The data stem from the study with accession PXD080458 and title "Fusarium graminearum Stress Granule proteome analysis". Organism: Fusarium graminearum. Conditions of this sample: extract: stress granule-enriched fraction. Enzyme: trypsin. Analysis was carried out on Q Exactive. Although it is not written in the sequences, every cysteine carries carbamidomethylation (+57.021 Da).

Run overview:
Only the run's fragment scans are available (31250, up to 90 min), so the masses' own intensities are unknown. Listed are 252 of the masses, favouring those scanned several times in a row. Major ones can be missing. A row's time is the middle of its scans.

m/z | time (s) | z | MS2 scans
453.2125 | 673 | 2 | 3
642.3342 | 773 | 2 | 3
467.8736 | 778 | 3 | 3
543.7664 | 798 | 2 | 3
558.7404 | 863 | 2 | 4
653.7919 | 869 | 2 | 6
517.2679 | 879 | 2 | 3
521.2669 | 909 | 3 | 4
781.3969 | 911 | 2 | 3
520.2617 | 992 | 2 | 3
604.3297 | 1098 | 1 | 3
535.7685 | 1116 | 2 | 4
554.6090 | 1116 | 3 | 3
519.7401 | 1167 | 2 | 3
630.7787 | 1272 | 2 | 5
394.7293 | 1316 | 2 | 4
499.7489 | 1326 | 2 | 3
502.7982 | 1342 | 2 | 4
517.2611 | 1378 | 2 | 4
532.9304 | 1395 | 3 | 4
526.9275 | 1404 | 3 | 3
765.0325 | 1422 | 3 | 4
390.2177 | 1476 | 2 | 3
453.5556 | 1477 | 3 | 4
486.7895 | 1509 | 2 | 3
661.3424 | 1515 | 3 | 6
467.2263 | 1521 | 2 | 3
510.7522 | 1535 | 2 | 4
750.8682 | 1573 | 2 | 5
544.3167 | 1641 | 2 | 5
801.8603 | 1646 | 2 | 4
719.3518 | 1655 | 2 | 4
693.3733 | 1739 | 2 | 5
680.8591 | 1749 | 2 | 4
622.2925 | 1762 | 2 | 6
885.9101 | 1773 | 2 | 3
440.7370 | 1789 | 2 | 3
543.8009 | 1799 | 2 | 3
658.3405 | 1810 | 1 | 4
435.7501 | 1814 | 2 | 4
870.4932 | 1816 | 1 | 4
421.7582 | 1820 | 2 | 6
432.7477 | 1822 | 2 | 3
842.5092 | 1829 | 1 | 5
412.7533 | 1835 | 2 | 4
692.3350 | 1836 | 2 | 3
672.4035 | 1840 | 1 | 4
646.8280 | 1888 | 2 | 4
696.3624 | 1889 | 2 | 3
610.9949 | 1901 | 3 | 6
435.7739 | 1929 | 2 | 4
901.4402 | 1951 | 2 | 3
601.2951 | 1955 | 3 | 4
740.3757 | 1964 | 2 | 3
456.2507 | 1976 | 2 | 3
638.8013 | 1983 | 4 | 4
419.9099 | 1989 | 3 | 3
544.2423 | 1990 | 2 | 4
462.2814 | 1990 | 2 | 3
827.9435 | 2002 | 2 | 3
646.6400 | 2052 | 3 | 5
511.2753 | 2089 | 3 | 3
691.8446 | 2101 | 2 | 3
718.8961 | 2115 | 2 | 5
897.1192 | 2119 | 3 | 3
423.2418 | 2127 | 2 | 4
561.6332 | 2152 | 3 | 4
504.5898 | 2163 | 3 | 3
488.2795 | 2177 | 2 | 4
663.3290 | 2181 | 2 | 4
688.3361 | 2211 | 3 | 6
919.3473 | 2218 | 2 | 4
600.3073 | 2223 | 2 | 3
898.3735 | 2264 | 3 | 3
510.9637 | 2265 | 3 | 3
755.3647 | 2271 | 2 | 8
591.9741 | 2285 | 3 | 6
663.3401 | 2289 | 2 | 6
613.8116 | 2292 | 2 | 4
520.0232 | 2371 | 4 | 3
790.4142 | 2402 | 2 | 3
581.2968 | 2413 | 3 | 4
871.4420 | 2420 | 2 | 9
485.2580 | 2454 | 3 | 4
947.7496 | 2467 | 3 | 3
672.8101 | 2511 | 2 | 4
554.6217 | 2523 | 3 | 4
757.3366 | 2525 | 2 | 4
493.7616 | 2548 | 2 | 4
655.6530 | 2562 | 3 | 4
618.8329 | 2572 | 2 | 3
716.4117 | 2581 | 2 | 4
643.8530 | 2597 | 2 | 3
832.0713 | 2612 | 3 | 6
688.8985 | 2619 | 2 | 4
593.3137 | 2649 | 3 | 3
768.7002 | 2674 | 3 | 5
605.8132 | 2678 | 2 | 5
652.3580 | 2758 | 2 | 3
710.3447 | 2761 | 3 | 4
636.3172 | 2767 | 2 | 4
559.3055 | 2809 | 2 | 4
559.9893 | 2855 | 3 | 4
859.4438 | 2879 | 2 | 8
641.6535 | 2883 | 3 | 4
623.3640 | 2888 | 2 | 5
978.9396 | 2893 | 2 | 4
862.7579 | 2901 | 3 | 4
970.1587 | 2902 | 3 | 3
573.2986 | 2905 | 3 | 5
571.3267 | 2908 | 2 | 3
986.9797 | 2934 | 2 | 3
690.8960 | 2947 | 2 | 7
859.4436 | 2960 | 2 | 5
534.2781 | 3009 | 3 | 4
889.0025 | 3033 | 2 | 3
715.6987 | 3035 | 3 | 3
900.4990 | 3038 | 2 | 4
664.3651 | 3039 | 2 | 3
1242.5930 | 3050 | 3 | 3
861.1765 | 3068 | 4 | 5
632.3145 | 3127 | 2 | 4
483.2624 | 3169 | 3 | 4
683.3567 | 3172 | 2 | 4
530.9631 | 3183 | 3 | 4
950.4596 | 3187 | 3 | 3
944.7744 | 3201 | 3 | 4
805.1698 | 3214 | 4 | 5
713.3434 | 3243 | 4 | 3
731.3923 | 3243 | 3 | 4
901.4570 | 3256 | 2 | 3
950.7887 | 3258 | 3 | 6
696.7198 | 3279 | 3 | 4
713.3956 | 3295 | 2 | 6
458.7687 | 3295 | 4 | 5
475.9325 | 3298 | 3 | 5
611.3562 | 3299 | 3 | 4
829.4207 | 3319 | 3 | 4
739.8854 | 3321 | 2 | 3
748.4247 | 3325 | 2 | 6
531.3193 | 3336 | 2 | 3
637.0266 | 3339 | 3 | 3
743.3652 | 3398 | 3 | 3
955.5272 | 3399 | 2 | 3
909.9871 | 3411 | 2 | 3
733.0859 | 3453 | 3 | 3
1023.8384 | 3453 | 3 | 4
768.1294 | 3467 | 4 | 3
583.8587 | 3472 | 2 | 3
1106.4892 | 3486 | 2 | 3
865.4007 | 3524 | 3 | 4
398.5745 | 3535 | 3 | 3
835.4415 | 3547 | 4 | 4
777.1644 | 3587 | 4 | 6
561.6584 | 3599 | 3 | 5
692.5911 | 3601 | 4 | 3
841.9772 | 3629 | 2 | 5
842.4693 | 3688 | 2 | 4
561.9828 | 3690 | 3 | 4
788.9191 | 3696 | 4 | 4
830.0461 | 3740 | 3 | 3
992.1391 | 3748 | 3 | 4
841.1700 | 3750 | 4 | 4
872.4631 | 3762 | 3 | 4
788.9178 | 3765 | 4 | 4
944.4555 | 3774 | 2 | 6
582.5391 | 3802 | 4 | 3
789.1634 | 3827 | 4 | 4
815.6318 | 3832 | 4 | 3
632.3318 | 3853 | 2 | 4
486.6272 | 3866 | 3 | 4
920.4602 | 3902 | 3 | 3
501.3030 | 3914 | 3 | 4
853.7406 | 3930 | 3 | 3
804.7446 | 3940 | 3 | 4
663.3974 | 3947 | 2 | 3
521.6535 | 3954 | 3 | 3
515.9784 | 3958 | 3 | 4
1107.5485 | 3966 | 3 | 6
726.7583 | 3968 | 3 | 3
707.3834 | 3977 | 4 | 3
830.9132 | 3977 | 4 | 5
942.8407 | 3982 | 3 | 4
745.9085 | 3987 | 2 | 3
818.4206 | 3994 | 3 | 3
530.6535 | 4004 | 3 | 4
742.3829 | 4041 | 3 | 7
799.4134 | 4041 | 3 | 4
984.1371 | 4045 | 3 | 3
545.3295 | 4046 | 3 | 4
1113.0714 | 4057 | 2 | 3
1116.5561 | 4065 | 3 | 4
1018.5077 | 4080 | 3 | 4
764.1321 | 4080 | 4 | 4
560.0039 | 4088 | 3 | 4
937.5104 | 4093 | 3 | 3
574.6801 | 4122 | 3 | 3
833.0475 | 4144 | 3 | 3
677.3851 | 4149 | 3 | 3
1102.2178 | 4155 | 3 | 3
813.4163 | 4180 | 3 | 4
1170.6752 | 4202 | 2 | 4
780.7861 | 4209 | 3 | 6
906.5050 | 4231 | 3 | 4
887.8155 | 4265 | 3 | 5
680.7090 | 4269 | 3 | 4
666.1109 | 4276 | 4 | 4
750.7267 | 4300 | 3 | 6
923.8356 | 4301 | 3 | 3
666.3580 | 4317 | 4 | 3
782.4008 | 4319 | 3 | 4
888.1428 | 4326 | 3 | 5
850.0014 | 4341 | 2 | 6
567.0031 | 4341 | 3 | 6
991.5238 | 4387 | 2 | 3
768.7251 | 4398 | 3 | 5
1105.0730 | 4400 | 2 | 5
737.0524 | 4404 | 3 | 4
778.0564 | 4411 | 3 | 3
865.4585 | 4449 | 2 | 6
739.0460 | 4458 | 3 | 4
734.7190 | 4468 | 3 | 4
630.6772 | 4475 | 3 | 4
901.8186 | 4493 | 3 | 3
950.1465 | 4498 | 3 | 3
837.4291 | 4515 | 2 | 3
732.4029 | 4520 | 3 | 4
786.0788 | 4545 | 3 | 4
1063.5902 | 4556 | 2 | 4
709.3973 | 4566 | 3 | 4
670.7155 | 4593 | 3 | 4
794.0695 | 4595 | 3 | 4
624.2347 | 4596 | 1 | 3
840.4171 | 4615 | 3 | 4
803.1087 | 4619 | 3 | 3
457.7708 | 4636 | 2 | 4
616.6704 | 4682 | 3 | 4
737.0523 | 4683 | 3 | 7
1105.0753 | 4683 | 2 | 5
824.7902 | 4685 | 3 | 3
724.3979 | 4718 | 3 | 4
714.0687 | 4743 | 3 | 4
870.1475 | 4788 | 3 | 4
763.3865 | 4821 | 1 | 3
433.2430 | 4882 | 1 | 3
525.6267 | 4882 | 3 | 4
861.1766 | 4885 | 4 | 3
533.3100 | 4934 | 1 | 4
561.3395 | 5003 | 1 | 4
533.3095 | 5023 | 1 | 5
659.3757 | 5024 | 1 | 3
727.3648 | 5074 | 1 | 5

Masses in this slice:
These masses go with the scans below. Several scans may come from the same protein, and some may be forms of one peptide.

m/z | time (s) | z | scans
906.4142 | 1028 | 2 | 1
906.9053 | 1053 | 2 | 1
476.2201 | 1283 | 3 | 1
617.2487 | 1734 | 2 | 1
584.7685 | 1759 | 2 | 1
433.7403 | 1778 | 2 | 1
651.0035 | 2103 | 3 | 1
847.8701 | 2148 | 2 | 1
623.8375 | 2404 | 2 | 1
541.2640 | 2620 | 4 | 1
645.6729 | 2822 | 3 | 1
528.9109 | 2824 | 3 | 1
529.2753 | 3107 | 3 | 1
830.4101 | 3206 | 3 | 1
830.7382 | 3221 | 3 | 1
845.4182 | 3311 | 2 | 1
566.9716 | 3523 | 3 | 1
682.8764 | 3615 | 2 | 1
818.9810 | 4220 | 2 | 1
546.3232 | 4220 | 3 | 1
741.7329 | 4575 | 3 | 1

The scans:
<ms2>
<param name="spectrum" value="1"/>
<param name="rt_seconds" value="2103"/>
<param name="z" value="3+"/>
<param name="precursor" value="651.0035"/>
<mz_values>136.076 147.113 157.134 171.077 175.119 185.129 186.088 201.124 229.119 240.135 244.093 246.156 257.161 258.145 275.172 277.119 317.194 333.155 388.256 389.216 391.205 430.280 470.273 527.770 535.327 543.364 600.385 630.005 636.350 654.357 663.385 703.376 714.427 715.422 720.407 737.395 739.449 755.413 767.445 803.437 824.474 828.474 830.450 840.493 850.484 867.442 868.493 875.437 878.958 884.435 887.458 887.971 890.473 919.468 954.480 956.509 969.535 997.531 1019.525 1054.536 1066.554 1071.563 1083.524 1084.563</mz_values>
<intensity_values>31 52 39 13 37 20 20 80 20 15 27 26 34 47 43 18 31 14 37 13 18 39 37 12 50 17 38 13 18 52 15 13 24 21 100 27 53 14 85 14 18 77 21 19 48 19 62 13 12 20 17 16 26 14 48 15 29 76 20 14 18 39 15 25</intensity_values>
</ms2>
Likeliest peptide: LAERPSLTESM(ox)GQFLQK
Probability correct: 99%
Runners-up: n/a
Fragment annotation: 147.113 (y1), 275.172 (y2), 388.256 (y3), 535.327 (y4), 663.385 (y5), 720.407 (y6), 867.442 (y7), 954.480 (y8), 1083.524 (y9), 919.468 (y16 2+), 185.129 (b2), 470.273 (b4), 654.357 (b6), 767.445 (b7), 868.493 (b8), 997.531 (b9), 1084.563 (b10), 257.161 (y2-H2O), 258.145 (y2-NH3), 703.376 (y6-NH3), 890.473 (y8-CH4SO), 1019.525 (y9-CH4SO), 875.437 (y15-NH3 2+), 887.458 (y16-CH4SO 2+), 636.350 (b6-H2O), 850.484 (b8-H2O), 1066.554 (b10-H2O), 157.134 (a2), 739.449 (a7), 840.493 (a8), 969.535 (a9), 186.088 (internal GQ), 201.124 (internal SL), 333.155 (internal GQF)

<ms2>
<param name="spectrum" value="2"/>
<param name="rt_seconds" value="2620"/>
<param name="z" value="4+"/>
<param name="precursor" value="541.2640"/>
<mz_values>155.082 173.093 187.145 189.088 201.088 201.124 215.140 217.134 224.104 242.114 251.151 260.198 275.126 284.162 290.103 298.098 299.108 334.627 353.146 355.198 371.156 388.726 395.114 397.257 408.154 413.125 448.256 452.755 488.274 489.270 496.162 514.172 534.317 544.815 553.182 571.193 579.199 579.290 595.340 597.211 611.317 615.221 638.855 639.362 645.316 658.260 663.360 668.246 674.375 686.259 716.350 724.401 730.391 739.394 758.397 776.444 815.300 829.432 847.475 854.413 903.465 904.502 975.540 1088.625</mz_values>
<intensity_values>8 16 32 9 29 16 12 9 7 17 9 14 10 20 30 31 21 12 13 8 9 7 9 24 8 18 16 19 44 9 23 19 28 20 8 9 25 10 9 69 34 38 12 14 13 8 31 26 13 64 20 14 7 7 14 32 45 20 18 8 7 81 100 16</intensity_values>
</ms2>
Likeliest peptide: HCDTTAEASTIAGAIEHHLK
Probability correct: 99%
Runners-up: n/a
Fragment annotation: 260.198 (y2), 397.257 (y3), 534.317 (y4), 663.360 (y5), 776.444 (y6), 388.726 (y6 2+), 847.475 (y7), 904.502 (y8), 452.755 (y8 2+), 975.540 (y9), 488.274 (y9 2+), 1088.625 (y10), 544.815 (y10 2+), 595.340 (y11 2+), 638.855 (y12 2+), 674.375 (y13 2+), 298.098 (b2), 413.125 (b3), 514.172 (b4), 615.221 (b5), 686.259 (b6), 815.300 (b7), 408.154 (b7 2+), 395.114 (b3-H2O), 496.162 (b4-H2O), 597.211 (b5-H2O), 299.108 (b5-H2O 2+), 668.246 (b6-H2O), 334.627 (b6-H2O 2+), 658.260 (a6), 155.082 (internal TA-H2O), 173.093 (internal TA), 187.145 (internal TI-CO), 189.088 (internal ST), 201.088 (internal AE), 215.140 (internal TI), 251.151 (internal HL), 275.126 (internal HH), 639.362 (y12 2+ isotope)

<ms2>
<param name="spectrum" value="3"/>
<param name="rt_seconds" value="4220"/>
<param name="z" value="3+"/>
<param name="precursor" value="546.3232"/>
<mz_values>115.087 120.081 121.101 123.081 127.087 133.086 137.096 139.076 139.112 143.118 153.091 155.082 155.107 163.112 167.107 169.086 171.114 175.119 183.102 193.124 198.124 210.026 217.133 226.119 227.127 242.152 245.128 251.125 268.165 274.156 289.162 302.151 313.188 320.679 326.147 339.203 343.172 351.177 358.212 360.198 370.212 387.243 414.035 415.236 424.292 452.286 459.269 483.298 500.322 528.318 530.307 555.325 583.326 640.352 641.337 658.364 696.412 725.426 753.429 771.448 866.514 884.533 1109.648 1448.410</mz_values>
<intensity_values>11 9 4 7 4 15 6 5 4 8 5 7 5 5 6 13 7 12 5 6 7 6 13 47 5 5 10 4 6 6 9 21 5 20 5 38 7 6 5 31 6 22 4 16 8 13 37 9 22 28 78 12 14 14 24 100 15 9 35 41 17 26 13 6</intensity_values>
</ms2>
Likeliest peptide: LGPFLPQLLQAVANR
Probability correct: 99%
Runners-up: n/a
Fragment annotation: 175.119 (y1), 289.162 (y2), 360.198 (y3), 459.269 (y4), 530.307 (y5), 658.364 (y6), 771.448 (y7), 884.533 (y8), 1109.648 (y10), 555.325 (y10 2+), 171.114 (b2), 268.165 (b3), 415.236 (b4), 528.318 (b5), 753.429 (b7), 866.514 (b8), 343.172 (y3-NH3), 641.337 (y6-NH3), 143.118 (a2), 387.243 (a4), 500.322 (a5), 127.087 (internal GP-CO), 155.082 (internal GP), 198.124 (internal PQ-CO), 217.133 (internal PF-CO), 226.119 (internal PQ), 242.152 (internal QL), 245.128 (internal PF), 302.151 (internal GPF), 313.188 (internal LQA), 339.203 (internal LPQ), 358.212 (internal PFL), 370.212 (internal QAVA), 452.286 (internal LPQL), 583.326 (internal PFLPQ), 696.412 (internal PFLPQL), 120.081 (F immonium)

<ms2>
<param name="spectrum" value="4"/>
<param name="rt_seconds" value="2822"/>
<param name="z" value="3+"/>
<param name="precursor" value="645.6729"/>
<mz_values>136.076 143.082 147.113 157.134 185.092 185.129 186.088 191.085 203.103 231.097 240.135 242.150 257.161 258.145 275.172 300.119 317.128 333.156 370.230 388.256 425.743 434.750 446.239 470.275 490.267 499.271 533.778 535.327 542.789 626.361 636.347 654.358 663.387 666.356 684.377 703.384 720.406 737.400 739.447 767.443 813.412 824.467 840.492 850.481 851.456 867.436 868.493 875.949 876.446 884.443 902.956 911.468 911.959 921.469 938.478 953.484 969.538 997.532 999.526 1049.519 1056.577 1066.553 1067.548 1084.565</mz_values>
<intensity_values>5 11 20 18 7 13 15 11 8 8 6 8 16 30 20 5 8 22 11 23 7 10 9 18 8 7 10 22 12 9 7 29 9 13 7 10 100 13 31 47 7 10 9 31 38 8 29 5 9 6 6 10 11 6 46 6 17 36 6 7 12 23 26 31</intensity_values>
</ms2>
Against scan 1, the neutral mass is about 15.99 Da lighter. Recurring here: scan 1's b9, b10, y1, y2, y3, y4, y5 and y6. Shifted by that mass, divided by the ion's charge: that scan's y7 to 851.456, y8 to 938.478, y16 2+ to 911.468.
Likeliest peptide: LAERPSLTESMGQFLQK
Probability correct: 99%
Runners-up: n/a
Fragment annotation: 147.113 (y1), 275.172 (y2), 388.256 (y3), 535.327 (y4), 663.387 (y5), 720.406 (y6), 851.456 (y7), 938.478 (y8), 875.949 (y15 2+), 911.468 (y16 2+), 185.129 (b2), 470.275 (b4), 654.358 (b6), 767.443 (b7), 868.493 (b8), 434.750 (b8 2+), 997.532 (b9), 499.271 (b9 2+), 1084.565 (b10), 542.789 (b10 2+), 257.161 (y2-H2O), 258.145 (y2-NH3), 703.384 (y6-NH3), 1049.519 (y9-H2O), 867.436 (y15-NH3 2+), 902.956 (y16-NH3 2+), 636.347 (b6-H2O), 850.481 (b8-H2O), 425.743 (b8-H2O 2+), 490.267 (b9-H2O 2+), 1066.553 (b10-H2O), 1067.548 (b10-NH3), 533.778 (b10-H2O 2+), 157.134 (a2), 626.361 (a6), 739.447 (a7), 840.492 (a8), 969.538 (a9), 1056.577 (a10), 185.092 (internal PS), 186.088 (internal GQ), 203.103 (internal TE-CO), 231.097 (internal TE), 242.150 (internal LQ), 317.128 (internal MGQ), 333.156 (internal GQF), 446.239 (internal GQFL), 876.446 (y15 2+ isotope)

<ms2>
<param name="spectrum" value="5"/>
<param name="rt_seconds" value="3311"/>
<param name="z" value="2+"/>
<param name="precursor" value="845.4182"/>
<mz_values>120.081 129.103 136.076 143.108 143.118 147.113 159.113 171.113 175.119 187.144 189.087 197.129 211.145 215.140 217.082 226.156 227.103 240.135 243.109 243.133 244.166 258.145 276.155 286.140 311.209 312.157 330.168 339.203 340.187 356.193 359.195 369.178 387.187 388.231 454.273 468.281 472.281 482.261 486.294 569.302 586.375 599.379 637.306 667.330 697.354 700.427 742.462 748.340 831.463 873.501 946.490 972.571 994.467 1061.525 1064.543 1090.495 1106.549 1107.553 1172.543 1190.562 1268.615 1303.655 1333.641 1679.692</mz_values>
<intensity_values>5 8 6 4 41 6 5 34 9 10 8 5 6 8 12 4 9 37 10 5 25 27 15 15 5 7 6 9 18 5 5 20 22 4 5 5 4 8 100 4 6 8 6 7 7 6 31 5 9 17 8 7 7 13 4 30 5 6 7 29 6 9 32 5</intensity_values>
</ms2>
Likeliest peptide: GLDTIEDDMTLPLEK
Probability correct: 99%
Runners-up: n/a
Fragment annotation: 147.113 (y1), 276.155 (y2), 486.294 (y4), 599.379 (y5), 700.427 (y6), 831.463 (y7), 946.490 (y8), 1061.525 (y9), 1190.562 (y10), 1303.655 (y11), 171.113 (b2), 286.140 (b3), 387.187 (b4), 129.103 (y1-H2O), 468.281 (y4-H2O), 1172.543 (y10-H2O), 369.178 (b4-H2O), 482.261 (b5-H2O), 143.118 (a2), 258.145 (a3), 359.195 (a4), 187.144 (internal TI-CO), 189.087 (internal DT-CO), 197.129 (internal TI-H2O), 211.145 (internal LP), 215.140 (internal TI), 217.082 (internal DT), 243.133 (internal IE), 312.157 (internal LDT-H2O), 330.168 (internal LDT), 340.187 (internal PLE)

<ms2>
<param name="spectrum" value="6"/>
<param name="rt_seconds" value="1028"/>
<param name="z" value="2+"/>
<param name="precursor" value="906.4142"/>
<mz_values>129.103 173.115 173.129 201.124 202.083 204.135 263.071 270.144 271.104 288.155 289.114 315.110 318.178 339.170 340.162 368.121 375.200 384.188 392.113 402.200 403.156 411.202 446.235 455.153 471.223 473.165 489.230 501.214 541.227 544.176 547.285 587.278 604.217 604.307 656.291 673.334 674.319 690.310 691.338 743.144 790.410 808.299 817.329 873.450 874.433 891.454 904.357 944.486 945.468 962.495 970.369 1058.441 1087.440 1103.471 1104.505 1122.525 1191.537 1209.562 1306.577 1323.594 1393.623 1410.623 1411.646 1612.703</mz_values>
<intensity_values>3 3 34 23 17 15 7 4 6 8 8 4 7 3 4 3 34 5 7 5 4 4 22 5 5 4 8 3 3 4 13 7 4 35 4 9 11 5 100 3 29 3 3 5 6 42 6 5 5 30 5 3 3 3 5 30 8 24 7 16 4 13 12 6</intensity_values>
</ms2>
Likeliest peptide: SLSNSNSCATVSGTAGNGK
Probability correct: 99%
Runners-up: n/a
Fragment annotation: 204.135 (y2), 318.178 (y3), 375.200 (y4), 446.235 (y5), 547.285 (y6), 604.307 (y7), 691.338 (y8), 790.410 (y9), 891.454 (y10), 962.495 (y11), 1122.525 (y12), 1209.562 (y13), 1323.594 (y14), 1410.623 (y15), 201.124 (b2), 288.155 (b3), 402.200 (b4), 489.230 (b5), 690.310 (b7), 129.103 (y1-H2O), 587.278 (y7-NH3), 673.334 (y8-H2O), 674.319 (y8-NH3), 873.450 (y10-H2O), 874.433 (y10-NH3), 944.486 (y11-H2O), 945.468 (y11-NH3), 1104.505 (y12-H2O), 1191.537 (y13-H2O), 1306.577 (y14-NH3), 270.144 (b3-H2O), 384.188 (b4-H2O), 471.223 (b5-H2O), 904.357 (b9-NH3), 1103.471 (b11-H2O), 173.129 (a2), 202.083 (internal SN), 271.104 (internal SNS-H2O), 289.114 (internal SNS), 403.156 (internal SNSN)

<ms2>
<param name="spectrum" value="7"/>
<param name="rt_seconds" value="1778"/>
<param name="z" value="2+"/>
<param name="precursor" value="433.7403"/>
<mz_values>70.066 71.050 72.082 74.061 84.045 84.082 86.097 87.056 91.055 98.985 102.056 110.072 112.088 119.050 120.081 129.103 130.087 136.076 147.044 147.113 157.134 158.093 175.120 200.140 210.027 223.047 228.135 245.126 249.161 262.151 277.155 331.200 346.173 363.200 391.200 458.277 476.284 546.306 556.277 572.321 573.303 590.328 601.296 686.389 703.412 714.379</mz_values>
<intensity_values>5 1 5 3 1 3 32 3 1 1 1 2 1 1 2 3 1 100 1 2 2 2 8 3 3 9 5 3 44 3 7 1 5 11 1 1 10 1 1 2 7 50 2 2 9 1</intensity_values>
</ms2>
Likeliest peptide: YLNLTSR
Probability correct: 99%
Runners-up: n/a
Fragment annotation: 175.120 (y1), 262.151 (y2), 363.200 (y3), 476.284 (y4), 590.328 (y5), 703.412 (y6), 277.155 (b2), 391.200 (b3), 158.093 (y1-NH3), 245.126 (y2-NH3), 346.173 (y3-NH3), 458.277 (y4-H2O), 572.321 (y5-H2O), 573.303 (y5-NH3), 686.389 (y6-NH3), 249.161 (a2), 200.140 (internal LN-CO), 228.135 (internal LN), 74.061 (T immonium), 86.097 (L/I immonium), 87.056 (N immonium), 112.088 (R-NH3 immonium), 136.076 (Y immonium)

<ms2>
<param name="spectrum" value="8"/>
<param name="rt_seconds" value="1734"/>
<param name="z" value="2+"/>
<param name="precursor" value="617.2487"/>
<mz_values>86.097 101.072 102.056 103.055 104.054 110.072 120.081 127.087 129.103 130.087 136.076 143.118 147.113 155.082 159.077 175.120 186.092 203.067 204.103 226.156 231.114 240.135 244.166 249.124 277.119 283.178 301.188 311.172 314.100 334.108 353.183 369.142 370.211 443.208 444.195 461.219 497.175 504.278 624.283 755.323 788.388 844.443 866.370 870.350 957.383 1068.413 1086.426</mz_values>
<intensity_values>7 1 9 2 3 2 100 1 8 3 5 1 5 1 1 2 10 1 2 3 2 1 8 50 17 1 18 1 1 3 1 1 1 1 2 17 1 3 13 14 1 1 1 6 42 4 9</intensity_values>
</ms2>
Likeliest peptide: FESDMYCGPK
Probability correct: 99%
Runners-up: n/a
Fragment annotation: 147.113 (y1), 244.166 (y2), 301.188 (y3), 461.219 (y4), 624.283 (y5), 755.323 (y6), 870.350 (y7), 957.383 (y8), 1086.426 (y9), 277.119 (b2), 129.103 (y1-H2O), 130.087 (y1-NH3), 226.156 (y2-H2O), 283.178 (y3-H2O), 443.208 (y4-H2O), 444.195 (y4-NH3), 1068.413 (y9-H2O), 249.124 (a2), 127.087 (internal GP-CO), 155.082 (internal GP), 203.067 (internal SD), 334.108 (internal SDM), 102.056 (E immonium), 104.054 (M immonium), 120.081 (F immonium), 136.076 (Y immonium)

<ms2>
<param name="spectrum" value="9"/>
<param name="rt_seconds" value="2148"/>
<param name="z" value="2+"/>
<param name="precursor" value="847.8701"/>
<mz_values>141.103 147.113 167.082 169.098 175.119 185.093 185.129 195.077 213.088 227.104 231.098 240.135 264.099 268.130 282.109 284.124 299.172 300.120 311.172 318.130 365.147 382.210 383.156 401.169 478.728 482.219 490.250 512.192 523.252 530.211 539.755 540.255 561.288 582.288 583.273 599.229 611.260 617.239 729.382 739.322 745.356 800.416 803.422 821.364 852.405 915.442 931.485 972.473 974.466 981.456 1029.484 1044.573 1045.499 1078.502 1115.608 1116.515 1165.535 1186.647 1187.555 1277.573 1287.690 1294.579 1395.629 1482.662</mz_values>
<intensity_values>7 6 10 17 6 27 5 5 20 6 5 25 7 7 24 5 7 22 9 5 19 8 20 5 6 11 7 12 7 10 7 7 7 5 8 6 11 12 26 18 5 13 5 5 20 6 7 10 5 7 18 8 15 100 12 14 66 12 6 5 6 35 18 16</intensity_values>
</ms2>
Likeliest peptide: DPSTESPELQECFR
Probability correct: 99%
Runners-up: n/a
Fragment annotation: 175.119 (y1), 482.219 (y3), 611.260 (y4), 739.322 (y5), 852.405 (y6), 981.456 (y7), 1078.502 (y8), 539.755 (y8 2+), 1165.535 (y9), 583.273 (y9 2+), 1294.579 (y10), 1395.629 (y11), 1482.662 (y12), 213.088 (b2), 300.120 (b3), 401.169 (b4), 530.211 (b5), 617.239 (b6), 195.077 (b2-H2O), 282.109 (b3-H2O), 383.156 (b4-H2O), 599.229 (b6-H2O), 185.093 (a2), 227.104 (internal PE), 231.098 (internal TE), 318.130 (internal STE), 540.255 (y8 2+ isotope)

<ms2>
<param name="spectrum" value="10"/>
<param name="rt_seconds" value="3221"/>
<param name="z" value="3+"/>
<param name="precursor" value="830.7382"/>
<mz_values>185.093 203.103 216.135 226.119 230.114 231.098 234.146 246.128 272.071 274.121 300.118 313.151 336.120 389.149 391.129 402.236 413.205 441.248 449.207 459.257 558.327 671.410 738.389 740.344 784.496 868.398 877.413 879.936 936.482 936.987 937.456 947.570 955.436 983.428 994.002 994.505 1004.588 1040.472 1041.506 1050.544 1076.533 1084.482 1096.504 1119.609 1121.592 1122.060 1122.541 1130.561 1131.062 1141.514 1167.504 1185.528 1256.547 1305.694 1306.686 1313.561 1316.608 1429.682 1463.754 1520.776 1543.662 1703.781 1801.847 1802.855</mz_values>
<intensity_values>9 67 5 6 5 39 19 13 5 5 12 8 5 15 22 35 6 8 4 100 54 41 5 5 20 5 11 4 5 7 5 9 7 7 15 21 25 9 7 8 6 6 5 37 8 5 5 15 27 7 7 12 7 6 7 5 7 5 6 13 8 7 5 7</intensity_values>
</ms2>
Likeliest peptide: TECLDLTHGGTWN(deam)GYLLVGPASK
Probability correct: 99%
Runners-up: n/a
Fragment annotation: 234.146 (y2), 402.236 (y4), 459.257 (y5), 558.327 (y6), 671.410 (y7), 784.496 (y8), 1004.588 (y10), 1119.609 (y11), 1305.694 (y12), 1463.754 (y14), 1520.776 (y15), 936.482 (y18 2+), 994.002 (y19 2+), 1050.544 (y20 2+), 1130.561 (y21 2+), 231.098 (b2), 391.129 (b3), 1084.482 (b10), 1185.528 (b11), 1543.662 (b14), 216.135 (y2-H2O), 441.248 (y5-H2O), 1167.504 (b11-H2O), 203.103 (a2), 226.119 (internal GPA), 246.128 (internal CL-CO), 274.121 (internal CL), 313.151 (internal GPAS), 336.120 (internal N(deam)GY), 389.149 (internal CLD), 449.207 (internal N(deam)GYL), 936.987 (y18 2+ isotope), 994.505 (y19 2+ isotope), 1131.062 (y21 2+ isotope)

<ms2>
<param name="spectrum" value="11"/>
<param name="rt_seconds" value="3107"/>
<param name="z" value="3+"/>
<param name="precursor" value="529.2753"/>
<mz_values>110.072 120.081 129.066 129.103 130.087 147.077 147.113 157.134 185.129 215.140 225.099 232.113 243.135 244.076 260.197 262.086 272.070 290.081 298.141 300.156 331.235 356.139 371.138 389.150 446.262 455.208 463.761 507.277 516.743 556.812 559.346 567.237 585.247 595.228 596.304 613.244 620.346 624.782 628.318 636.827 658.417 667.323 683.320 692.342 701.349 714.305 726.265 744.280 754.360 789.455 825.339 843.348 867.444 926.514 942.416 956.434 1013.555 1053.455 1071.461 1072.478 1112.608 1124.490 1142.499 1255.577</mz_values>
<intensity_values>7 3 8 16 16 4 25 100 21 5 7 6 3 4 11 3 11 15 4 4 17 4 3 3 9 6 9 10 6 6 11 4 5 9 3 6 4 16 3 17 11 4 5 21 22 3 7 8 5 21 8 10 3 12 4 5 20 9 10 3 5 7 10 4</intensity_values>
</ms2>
Likeliest peptide: AIECVSHMVLDALK
Probability correct: 99%
Runners-up: n/a
Fragment annotation: 147.113 (y1), 260.197 (y2), 331.235 (y3), 446.262 (y4), 559.346 (y5), 658.417 (y6), 789.455 (y7), 926.514 (y8), 463.761 (y8 2+), 1013.555 (y9), 507.277 (y9 2+), 1112.608 (y10), 556.812 (y10 2+), 636.827 (y11 2+), 701.349 (y12 2+), 185.129 (b2), 1255.577 (b11), 129.103 (y1-H2O), 130.087 (y1-NH3), 628.318 (y11-NH3 2+), 692.342 (y12-H2O 2+), 157.134 (a2), 215.140 (internal IE-CO), 225.099 (internal SH), 243.135 (internal IE), 262.086 (internal EC-CO), 272.070 (internal EC-H2O), 290.081 (internal EC), 300.156 (internal LDA), 356.139 (internal SHM), 371.138 (internal ECV-H2O), 389.150 (internal ECV), 455.208 (internal VSHM), 110.072 (H immonium)

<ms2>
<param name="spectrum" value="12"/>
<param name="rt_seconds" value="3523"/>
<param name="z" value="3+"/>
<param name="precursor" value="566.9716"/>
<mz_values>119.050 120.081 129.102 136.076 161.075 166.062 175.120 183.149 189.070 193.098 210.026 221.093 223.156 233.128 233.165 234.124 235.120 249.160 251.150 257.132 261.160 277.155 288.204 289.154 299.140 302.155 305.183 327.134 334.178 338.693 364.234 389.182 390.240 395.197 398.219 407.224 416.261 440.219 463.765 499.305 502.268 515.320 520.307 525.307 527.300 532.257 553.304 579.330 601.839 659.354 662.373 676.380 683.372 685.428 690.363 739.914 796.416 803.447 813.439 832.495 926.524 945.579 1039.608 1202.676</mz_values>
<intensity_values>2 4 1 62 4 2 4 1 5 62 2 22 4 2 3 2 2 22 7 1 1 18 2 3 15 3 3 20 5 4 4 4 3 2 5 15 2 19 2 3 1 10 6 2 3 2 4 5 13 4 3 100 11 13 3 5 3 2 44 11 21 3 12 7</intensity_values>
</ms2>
Likeliest peptide: GYLYYLLHPYQLR
Probability correct: 99%
Runners-up: n/a
Fragment annotation: 175.120 (y1), 288.204 (y2), 416.261 (y3), 579.330 (y4), 676.380 (y5), 338.693 (y5 2+), 813.439 (y6), 407.224 (y6 2+), 926.524 (y7), 463.765 (y7 2+), 1039.608 (y8), 520.307 (y8 2+), 1202.676 (y9), 601.839 (y9 2+), 683.372 (y10 2+), 739.914 (y11 2+), 221.093 (b2), 334.178 (b3), 659.354 (y5-NH3), 796.416 (y6-NH3), 193.098 (a2), 223.156 (internal LH-CO), 235.120 (internal HP), 249.160 (internal YL-CO), 251.150 (internal LH), 277.155 (internal YL), 299.140 (internal YY-CO), 327.134 (internal YY), 364.234 (internal LLH), 389.182 (internal PYQ), 390.240 (internal YLL), 440.219 (internal YLY), 502.268 (internal PYQL), 527.300 (internal YLLH), 553.304 (internal LYYL), 136.076 (Y immonium)

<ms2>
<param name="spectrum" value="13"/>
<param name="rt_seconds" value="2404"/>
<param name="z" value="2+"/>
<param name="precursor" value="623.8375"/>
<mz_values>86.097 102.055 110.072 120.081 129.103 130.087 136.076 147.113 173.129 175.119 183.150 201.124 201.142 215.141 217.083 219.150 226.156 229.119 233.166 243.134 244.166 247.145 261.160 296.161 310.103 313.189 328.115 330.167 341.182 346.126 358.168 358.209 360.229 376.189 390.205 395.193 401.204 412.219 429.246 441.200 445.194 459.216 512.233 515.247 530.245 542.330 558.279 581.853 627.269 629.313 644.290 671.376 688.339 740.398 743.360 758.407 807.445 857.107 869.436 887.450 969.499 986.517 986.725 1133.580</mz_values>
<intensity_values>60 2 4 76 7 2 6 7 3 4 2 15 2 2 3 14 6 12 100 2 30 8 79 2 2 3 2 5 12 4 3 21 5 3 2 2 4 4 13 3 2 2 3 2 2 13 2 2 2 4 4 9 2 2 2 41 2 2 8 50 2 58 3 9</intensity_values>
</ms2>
Likeliest peptide: LFVESELANPK
Probability correct: 99%
Runners-up: n/a
Fragment annotation: 147.113 (y1), 244.166 (y2), 358.209 (y3), 429.246 (y4), 542.330 (y5), 671.376 (y6), 758.407 (y7), 887.450 (y8), 986.517 (y9), 1133.580 (y10), 261.160 (b2), 360.229 (b3), 129.103 (y1-H2O), 130.087 (y1-NH3), 226.156 (y2-H2O), 341.182 (y3-NH3), 412.219 (y4-NH3), 740.398 (y7-H2O), 869.436 (y8-H2O), 969.499 (y9-NH3), 233.166 (a2), 201.124 (internal VE-CO), 215.141 (internal EL-CO), 217.083 (internal ES), 219.150 (internal FV-CO), 229.119 (internal VE), 243.134 (internal EL), 247.145 (internal FV), 328.115 (internal ESE-H2O), 330.167 (internal SEL), 346.126 (internal ESE), 376.189 (internal FVE), 401.204 (internal SELA), 445.194 (internal VESE), 86.097 (L/I immonium), 102.055 (E immonium), 120.081 (F immonium)

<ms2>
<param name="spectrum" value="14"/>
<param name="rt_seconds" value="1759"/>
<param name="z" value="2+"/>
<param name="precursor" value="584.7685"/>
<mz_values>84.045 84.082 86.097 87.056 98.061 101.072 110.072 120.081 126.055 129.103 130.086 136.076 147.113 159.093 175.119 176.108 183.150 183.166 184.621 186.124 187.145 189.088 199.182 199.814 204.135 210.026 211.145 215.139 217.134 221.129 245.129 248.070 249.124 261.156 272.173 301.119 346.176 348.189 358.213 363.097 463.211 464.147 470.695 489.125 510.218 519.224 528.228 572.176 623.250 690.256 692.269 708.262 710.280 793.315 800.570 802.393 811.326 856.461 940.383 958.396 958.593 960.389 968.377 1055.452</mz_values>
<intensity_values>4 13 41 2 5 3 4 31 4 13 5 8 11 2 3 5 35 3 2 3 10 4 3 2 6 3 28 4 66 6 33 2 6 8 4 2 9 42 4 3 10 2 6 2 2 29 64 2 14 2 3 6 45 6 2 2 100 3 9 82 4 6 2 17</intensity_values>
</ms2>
Likeliest peptide: LPFTSCDSGGK
Probability correct: 99%
Runners-up: n/a
Fragment annotation: 147.113 (y1), 204.135 (y2), 261.156 (y3), 348.189 (y4), 463.211 (y5), 623.250 (y6), 710.280 (y7), 811.326 (y8), 958.396 (y9), 1055.452 (y10), 528.228 (y10 2+), 211.145 (b2), 358.213 (b3), 129.103 (y1-H2O), 130.086 (y1-NH3), 186.124 (y2-H2O), 692.269 (y7-H2O), 793.315 (y8-H2O), 940.383 (y9-H2O), 470.695 (y9-H2O 2+), 519.224 (y10-H2O 2+), 183.150 (a2), 189.088 (internal TS), 217.134 (internal PF-CO), 221.129 (internal FT-CO), 245.129 (internal PF), 248.070 (internal SC), 249.124 (internal FT), 346.176 (internal PFT), 363.097 (internal SCD), 464.147 (internal TSCD), 84.082 (K-NH3 immonium), 86.097 (L/I immonium), 120.081 (F immonium)

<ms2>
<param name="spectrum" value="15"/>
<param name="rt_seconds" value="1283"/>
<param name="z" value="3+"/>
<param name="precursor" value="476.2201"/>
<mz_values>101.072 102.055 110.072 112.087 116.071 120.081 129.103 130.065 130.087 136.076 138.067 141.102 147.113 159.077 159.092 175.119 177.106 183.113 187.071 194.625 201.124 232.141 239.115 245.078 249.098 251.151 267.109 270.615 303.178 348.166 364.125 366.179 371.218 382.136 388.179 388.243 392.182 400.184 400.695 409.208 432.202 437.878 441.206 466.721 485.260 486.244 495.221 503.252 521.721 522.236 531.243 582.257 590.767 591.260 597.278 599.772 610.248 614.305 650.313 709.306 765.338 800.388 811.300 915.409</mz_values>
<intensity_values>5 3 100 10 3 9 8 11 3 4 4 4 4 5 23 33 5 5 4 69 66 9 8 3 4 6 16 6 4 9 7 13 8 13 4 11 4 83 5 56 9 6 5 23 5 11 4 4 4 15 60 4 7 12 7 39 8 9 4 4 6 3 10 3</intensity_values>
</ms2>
Likeliest peptide: DLHEDWQDGRR
Probability correct: 99%
Runners-up: n/a
Fragment annotation: 175.119 (y1), 388.243 (y3), 194.625 (y3 2+), 409.208 (y6 2+), 466.721 (y7 2+), 531.243 (y8 2+), 599.772 (y9 2+), 400.184 (y9 3+), 437.878 (y10 3+), 366.179 (b3), 495.221 (b4), 610.248 (b5), 371.218 (y3-NH3), 485.260 (y4-H2O), 486.244 (y4-NH3), 614.305 (y5-NH3), 800.388 (y6-NH3), 400.695 (y6-NH3 2+), 915.409 (y7-NH3), 522.236 (y8-H2O 2+), 590.767 (y9-H2O 2+), 591.260 (y9-NH3 2+), 348.166 (b3-H2O), 201.124 (a2), 582.257 (a5), 239.115 (internal HE-CO), 245.078 (internal ED), 249.098 (internal HE-H2O), 251.151 (internal LH), 267.109 (internal HE), 364.125 (internal HED-H2O), 382.136 (internal HED), 101.072 (Q immonium), 102.055 (E immonium), 110.072 (H immonium), 112.087 (R-NH3 immonium), 159.092 (W immonium)

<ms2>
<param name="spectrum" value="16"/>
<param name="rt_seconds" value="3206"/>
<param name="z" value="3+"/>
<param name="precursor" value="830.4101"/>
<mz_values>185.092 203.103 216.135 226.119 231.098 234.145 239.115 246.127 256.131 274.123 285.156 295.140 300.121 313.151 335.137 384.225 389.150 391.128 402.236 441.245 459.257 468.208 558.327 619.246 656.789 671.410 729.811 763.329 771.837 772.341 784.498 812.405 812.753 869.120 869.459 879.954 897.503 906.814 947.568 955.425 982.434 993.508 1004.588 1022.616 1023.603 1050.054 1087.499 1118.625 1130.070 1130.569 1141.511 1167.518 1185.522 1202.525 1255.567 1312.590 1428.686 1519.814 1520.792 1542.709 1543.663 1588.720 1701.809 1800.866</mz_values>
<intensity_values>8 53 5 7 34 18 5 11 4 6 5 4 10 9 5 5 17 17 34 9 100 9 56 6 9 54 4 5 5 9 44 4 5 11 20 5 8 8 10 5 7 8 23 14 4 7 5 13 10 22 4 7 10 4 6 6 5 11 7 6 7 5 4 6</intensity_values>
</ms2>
Against scan 10, this peptide measures about 0.98 Da lighter. The peaks in common include that scan's b11, y2, y4, y5, y6, y7, y8 and y10. Shifted by that mass, divided by the ion's charge: scan 10's y11 to 1118.625, y19 2+ to 993.508, y20 2+ to 1050.054, y21 2+ to 1130.070.
Likeliest peptide: TECLDLTHGGTWNGYLLVGPASK
Probability correct: 99%
Runners-up: n/a
Fragment annotation: 234.145 (y2), 402.236 (y4), 459.257 (y5), 558.327 (y6), 671.410 (y7), 784.498 (y8), 1004.588 (y10), 1118.625 (y11), 993.508 (y19 2+), 1050.054 (y20 2+), 1130.070 (y21 2+), 231.098 (b2), 391.128 (b3), 619.246 (b5), 1185.522 (b11), 771.837 (b14 2+), 216.135 (y2-H2O), 384.225 (y4-H2O), 441.245 (y5-H2O), 1167.518 (b11-H2O), 763.329 (b14-NH3 2+), 203.103 (a2), 226.119 (internal GPA), 239.115 (internal TH), 246.127 (internal CL-CO), 256.131 (internal PAS), 274.123 (internal CL), 313.151 (internal GPAS), 335.137 (internal NGY), 389.150 (internal CLD), 772.341 (b14 2+ isotope), 1130.569 (y21 2+ isotope)

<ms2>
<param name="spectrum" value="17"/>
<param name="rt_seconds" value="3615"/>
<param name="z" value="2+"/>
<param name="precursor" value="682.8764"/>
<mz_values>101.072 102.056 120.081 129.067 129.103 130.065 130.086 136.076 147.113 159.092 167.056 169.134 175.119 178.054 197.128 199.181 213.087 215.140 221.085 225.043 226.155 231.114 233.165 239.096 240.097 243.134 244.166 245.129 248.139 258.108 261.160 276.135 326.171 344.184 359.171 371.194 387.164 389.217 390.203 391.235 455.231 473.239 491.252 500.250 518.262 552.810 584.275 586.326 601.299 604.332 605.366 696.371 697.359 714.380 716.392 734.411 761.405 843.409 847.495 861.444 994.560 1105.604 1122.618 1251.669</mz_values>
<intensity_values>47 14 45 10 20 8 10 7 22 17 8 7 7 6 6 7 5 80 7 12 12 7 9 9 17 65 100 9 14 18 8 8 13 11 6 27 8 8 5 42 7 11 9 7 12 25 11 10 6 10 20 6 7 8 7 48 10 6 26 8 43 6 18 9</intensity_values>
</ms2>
Likeliest peptide: IEQFIETLFPK
Probability correct: 99%
Runners-up: n/a
Fragment annotation: 147.113 (y1), 244.166 (y2), 391.235 (y3), 605.366 (y5), 734.411 (y6), 847.495 (y7), 994.560 (y8), 1122.618 (y9), 1251.669 (y10), 243.134 (b2), 371.194 (b3), 518.262 (b4), 861.444 (b7), 129.103 (y1-H2O), 130.086 (y1-NH3), 226.155 (y2-H2O), 716.392 (y6-H2O), 1105.604 (y9-NH3), 552.810 (y9-H2O 2+), 500.250 (b4-H2O), 215.140 (a2), 233.165 (internal FI-CO), 240.097 (internal EQ-H2O), 245.129 (internal FP), 248.139 (internal QF-CO), 258.108 (internal EQ), 261.160 (internal FI), 276.135 (internal QF), 326.171 (internal IET-H2O), 344.184 (internal IET), 389.217 (internal QFI), 390.203 (internal FIE), 491.252 (internal FIET), 101.072 (Q immonium), 102.056 (E immonium), 120.081 (F immonium)

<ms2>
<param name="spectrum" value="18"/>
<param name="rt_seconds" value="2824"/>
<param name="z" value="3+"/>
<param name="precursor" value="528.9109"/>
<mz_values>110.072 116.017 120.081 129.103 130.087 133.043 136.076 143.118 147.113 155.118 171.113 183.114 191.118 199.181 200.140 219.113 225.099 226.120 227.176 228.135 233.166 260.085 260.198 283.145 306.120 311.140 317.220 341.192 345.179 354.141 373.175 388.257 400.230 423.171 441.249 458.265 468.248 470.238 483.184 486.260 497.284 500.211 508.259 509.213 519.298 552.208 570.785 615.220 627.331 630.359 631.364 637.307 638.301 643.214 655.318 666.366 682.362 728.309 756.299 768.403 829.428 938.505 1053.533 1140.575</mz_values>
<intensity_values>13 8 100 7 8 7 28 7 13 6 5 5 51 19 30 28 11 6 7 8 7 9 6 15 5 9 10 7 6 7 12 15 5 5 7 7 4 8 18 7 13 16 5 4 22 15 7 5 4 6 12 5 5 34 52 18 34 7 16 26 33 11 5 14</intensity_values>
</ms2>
Likeliest peptide: HSEECLFYMAGIK
Probability correct: 99%
Runners-up: n/a
Fragment annotation: 147.113 (y1), 260.198 (y2), 317.220 (y3), 388.257 (y4), 519.298 (y5), 682.362 (y6), 829.428 (y7), 225.099 (b2), 354.141 (b3), 483.184 (b4), 643.214 (b5), 756.299 (b6), 129.103 (y1-H2O), 130.087 (y1-NH3), 615.220 (a5), 728.309 (a6), 143.118 (internal GI-CO), 171.113 (internal GI), 283.145 (internal FY-CO), 311.140 (internal FY), 423.171 (internal YMAG), 110.072 (H immonium), 120.081 (F immonium), 133.043 (C(cam) immonium), 136.076 (Y immonium)

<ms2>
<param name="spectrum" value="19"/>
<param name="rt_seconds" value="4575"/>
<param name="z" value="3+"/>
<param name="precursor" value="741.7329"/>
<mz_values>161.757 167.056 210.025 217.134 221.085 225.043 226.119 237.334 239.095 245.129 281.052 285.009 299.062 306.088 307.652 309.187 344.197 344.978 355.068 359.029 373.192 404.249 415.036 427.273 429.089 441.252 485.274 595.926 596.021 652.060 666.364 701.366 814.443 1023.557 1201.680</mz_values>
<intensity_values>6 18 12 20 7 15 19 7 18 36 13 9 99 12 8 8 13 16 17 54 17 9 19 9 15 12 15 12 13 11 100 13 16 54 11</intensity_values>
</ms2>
Likeliest peptide: none found

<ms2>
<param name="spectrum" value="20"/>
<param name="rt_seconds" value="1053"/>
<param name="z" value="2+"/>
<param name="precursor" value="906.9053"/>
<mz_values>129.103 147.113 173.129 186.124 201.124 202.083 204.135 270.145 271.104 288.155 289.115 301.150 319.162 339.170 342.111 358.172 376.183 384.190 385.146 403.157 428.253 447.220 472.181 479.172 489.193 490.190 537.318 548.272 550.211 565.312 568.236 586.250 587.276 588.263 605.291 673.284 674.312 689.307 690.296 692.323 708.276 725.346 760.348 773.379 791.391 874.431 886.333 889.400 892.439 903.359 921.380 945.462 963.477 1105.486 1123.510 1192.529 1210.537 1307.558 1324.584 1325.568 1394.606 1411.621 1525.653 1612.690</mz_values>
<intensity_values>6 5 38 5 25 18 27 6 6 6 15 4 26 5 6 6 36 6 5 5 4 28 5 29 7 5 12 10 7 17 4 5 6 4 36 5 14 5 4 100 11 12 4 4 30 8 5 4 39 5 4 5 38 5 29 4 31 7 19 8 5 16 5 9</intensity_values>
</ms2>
Compared with scan 6, the neutral mass is about 0.98 Da heavier. Shared peaks include that scan's b2, b3 and y2. Shifted by that mass: scan 6's y3 to 319.162, y4 to 376.183, y5 to 447.220, y6 to 548.272, y7 to 605.291.
Likeliest peptide: SLSNSNSCATVSGTAGN(deam)GK
Probability correct: 99%
Runners-up: n/a
Fragment annotation: 147.113 (y1), 204.135 (y2), 319.162 (y3), 376.183 (y4), 447.220 (y5), 548.272 (y6), 605.291 (y7), 692.323 (y8), 791.391 (y9), 892.439 (y10), 963.477 (y11), 1123.510 (y12), 1210.537 (y13), 1324.584 (y14), 1411.621 (y15), 1525.653 (y16), 1612.690 (y17), 201.124 (b2), 288.155 (b3), 921.380 (b9), 129.103 (y1-H2O), 186.124 (y2-H2O), 301.150 (y3-H2O), 358.172 (y4-H2O), 587.276 (y7-H2O), 588.263 (y7-NH3), 674.312 (y8-H2O), 773.379 (y9-H2O), 874.431 (y10-H2O), 945.462 (y11-H2O), 1192.529 (y13-H2O), 1307.558 (y14-NH3), 270.145 (b3-H2O), 384.190 (b4-H2O), 586.250 (b6-NH3), 673.284 (b7-NH3), 903.359 (b9-H2O), 173.129 (a2), 202.083 (internal SN), 271.104 (internal SNS-H2O), 289.115 (internal SNS), 403.157 (internal SNSN)

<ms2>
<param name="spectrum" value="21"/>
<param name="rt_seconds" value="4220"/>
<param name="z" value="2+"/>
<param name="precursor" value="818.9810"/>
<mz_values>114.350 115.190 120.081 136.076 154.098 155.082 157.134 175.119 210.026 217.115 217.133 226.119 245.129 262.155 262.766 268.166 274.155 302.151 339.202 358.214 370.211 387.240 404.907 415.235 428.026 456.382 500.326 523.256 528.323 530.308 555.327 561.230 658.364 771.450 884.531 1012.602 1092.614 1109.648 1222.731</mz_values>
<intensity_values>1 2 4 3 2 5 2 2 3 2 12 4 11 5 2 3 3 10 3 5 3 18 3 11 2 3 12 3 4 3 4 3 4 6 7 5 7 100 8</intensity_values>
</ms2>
The same neutral mass as scan 3, at another charge and at about the same time. Recurring here: that scan's b5, y1, y5, y6, y7, y8, y10 and y10 2+.
Likeliest peptide: LGPFLPQLLQAVANR
Probability correct: 99%
Runners-up: n/a
Fragment annotation: 175.119 (y1), 530.308 (y5), 658.364 (y6), 771.450 (y7), 884.531 (y8), 1012.602 (y9), 1109.648 (y10), 555.327 (y10 2+), 1222.731 (y11), 268.166 (b3), 415.235 (b4), 528.323 (b5), 1092.614 (y10-NH3), 387.240 (a4), 500.326 (a5), 155.082 (internal GP), 217.133 (internal PF-CO), 226.119 (internal PQ), 245.129 (internal PF), 302.151 (internal GPF), 339.202 (internal LPQ), 358.214 (internal PFL), 370.211 (internal QAVA), 120.081 (F immonium)

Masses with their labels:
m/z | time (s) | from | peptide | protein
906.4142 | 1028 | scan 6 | SLSNSNSCATVSGTAGNGK | Secreted protein CSS2 C-terminal domain-containing protein (A0A4E9E7W7)
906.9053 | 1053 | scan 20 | SLSNSNSCATVSGTAGN(deam)GK | Secreted protein CSS2 C-terminal domain-containing protein (A0A4E9E7W7)
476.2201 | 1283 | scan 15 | DLHEDWQDGRR | ERG9
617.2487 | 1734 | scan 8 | FESDMYCGPK | Secreted protein CSS2 C-terminal domain-containing protein (A0A4E9E7W7)
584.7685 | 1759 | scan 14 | LPFTSCDSGGK | Secreted protein CSS2 C-terminal domain-containing protein (A0A4E9E7W7)
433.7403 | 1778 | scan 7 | YLNLTSR | ERG9
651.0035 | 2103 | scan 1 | LAERPSLTESM(ox)GQFLQK | ERG9
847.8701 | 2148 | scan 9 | DPSTESPELQECFR | ERG9
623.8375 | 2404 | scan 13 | LFVESELANPK | ERG9
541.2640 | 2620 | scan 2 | HCDTTAEASTIAGAIEHHLK | Secreted protein CSS2 C-terminal domain-containing protein (A0A4E9E7W7)
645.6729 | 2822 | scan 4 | LAERPSLTESMGQFLQK | ERG9
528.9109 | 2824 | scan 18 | HSEECLFYMAGIK | ERG9
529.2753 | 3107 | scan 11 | AIECVSHMVLDALK | ERG9
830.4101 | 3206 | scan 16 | TECLDLTHGGTWNGYLLVGPASK | Secreted protein CSS2 C-terminal domain-containing protein (A0A4E9E7W7)
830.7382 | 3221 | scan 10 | TECLDLTHGGTWN(deam)GYLLVGPASK | Secreted protein CSS2 C-terminal domain-containing protein (A0A4E9E7W7)
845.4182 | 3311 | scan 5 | GLDTIEDDMTLPLEK | ERG9
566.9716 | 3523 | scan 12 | GYLYYLLHPYQLR | ERG9
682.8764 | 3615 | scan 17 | IEQFIETLFPK | ERG9
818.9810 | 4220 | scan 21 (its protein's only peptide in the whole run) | LGPFLPQLLQAVANR | Importin N-terminal domain-containing protein (A0A679P252) (rests on one peptide)
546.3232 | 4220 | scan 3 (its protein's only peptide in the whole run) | LGPFLPQLLQAVANR | Importin N-terminal domain-containing protein (A0A679P252) (rests on one peptide)
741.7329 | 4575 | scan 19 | no label | -

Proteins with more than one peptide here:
- Scans 1, 4, 5, 7, 9, 11, 12, 13, 15, 17 and 18: 10 peptides of Squalene synthase ERG9 (ERG9, V6RPN0, Gibberella zeae). These scans cover residues 2-14, 30-50, 76-90, 190-217, 223-233, 259-285 and 371-381 of its 462 residues.
- Scans 2, 6, 8, 10, 14, 16 and 20: 5 peptides of Secreted protein CSS2 C-terminal domain-containing protein (FUG_LOCUS230284, A0A4E9E7W7, Gibberella zeae). These scans cover residues 96-114, 125-144 and 154-197 of its 201 residues.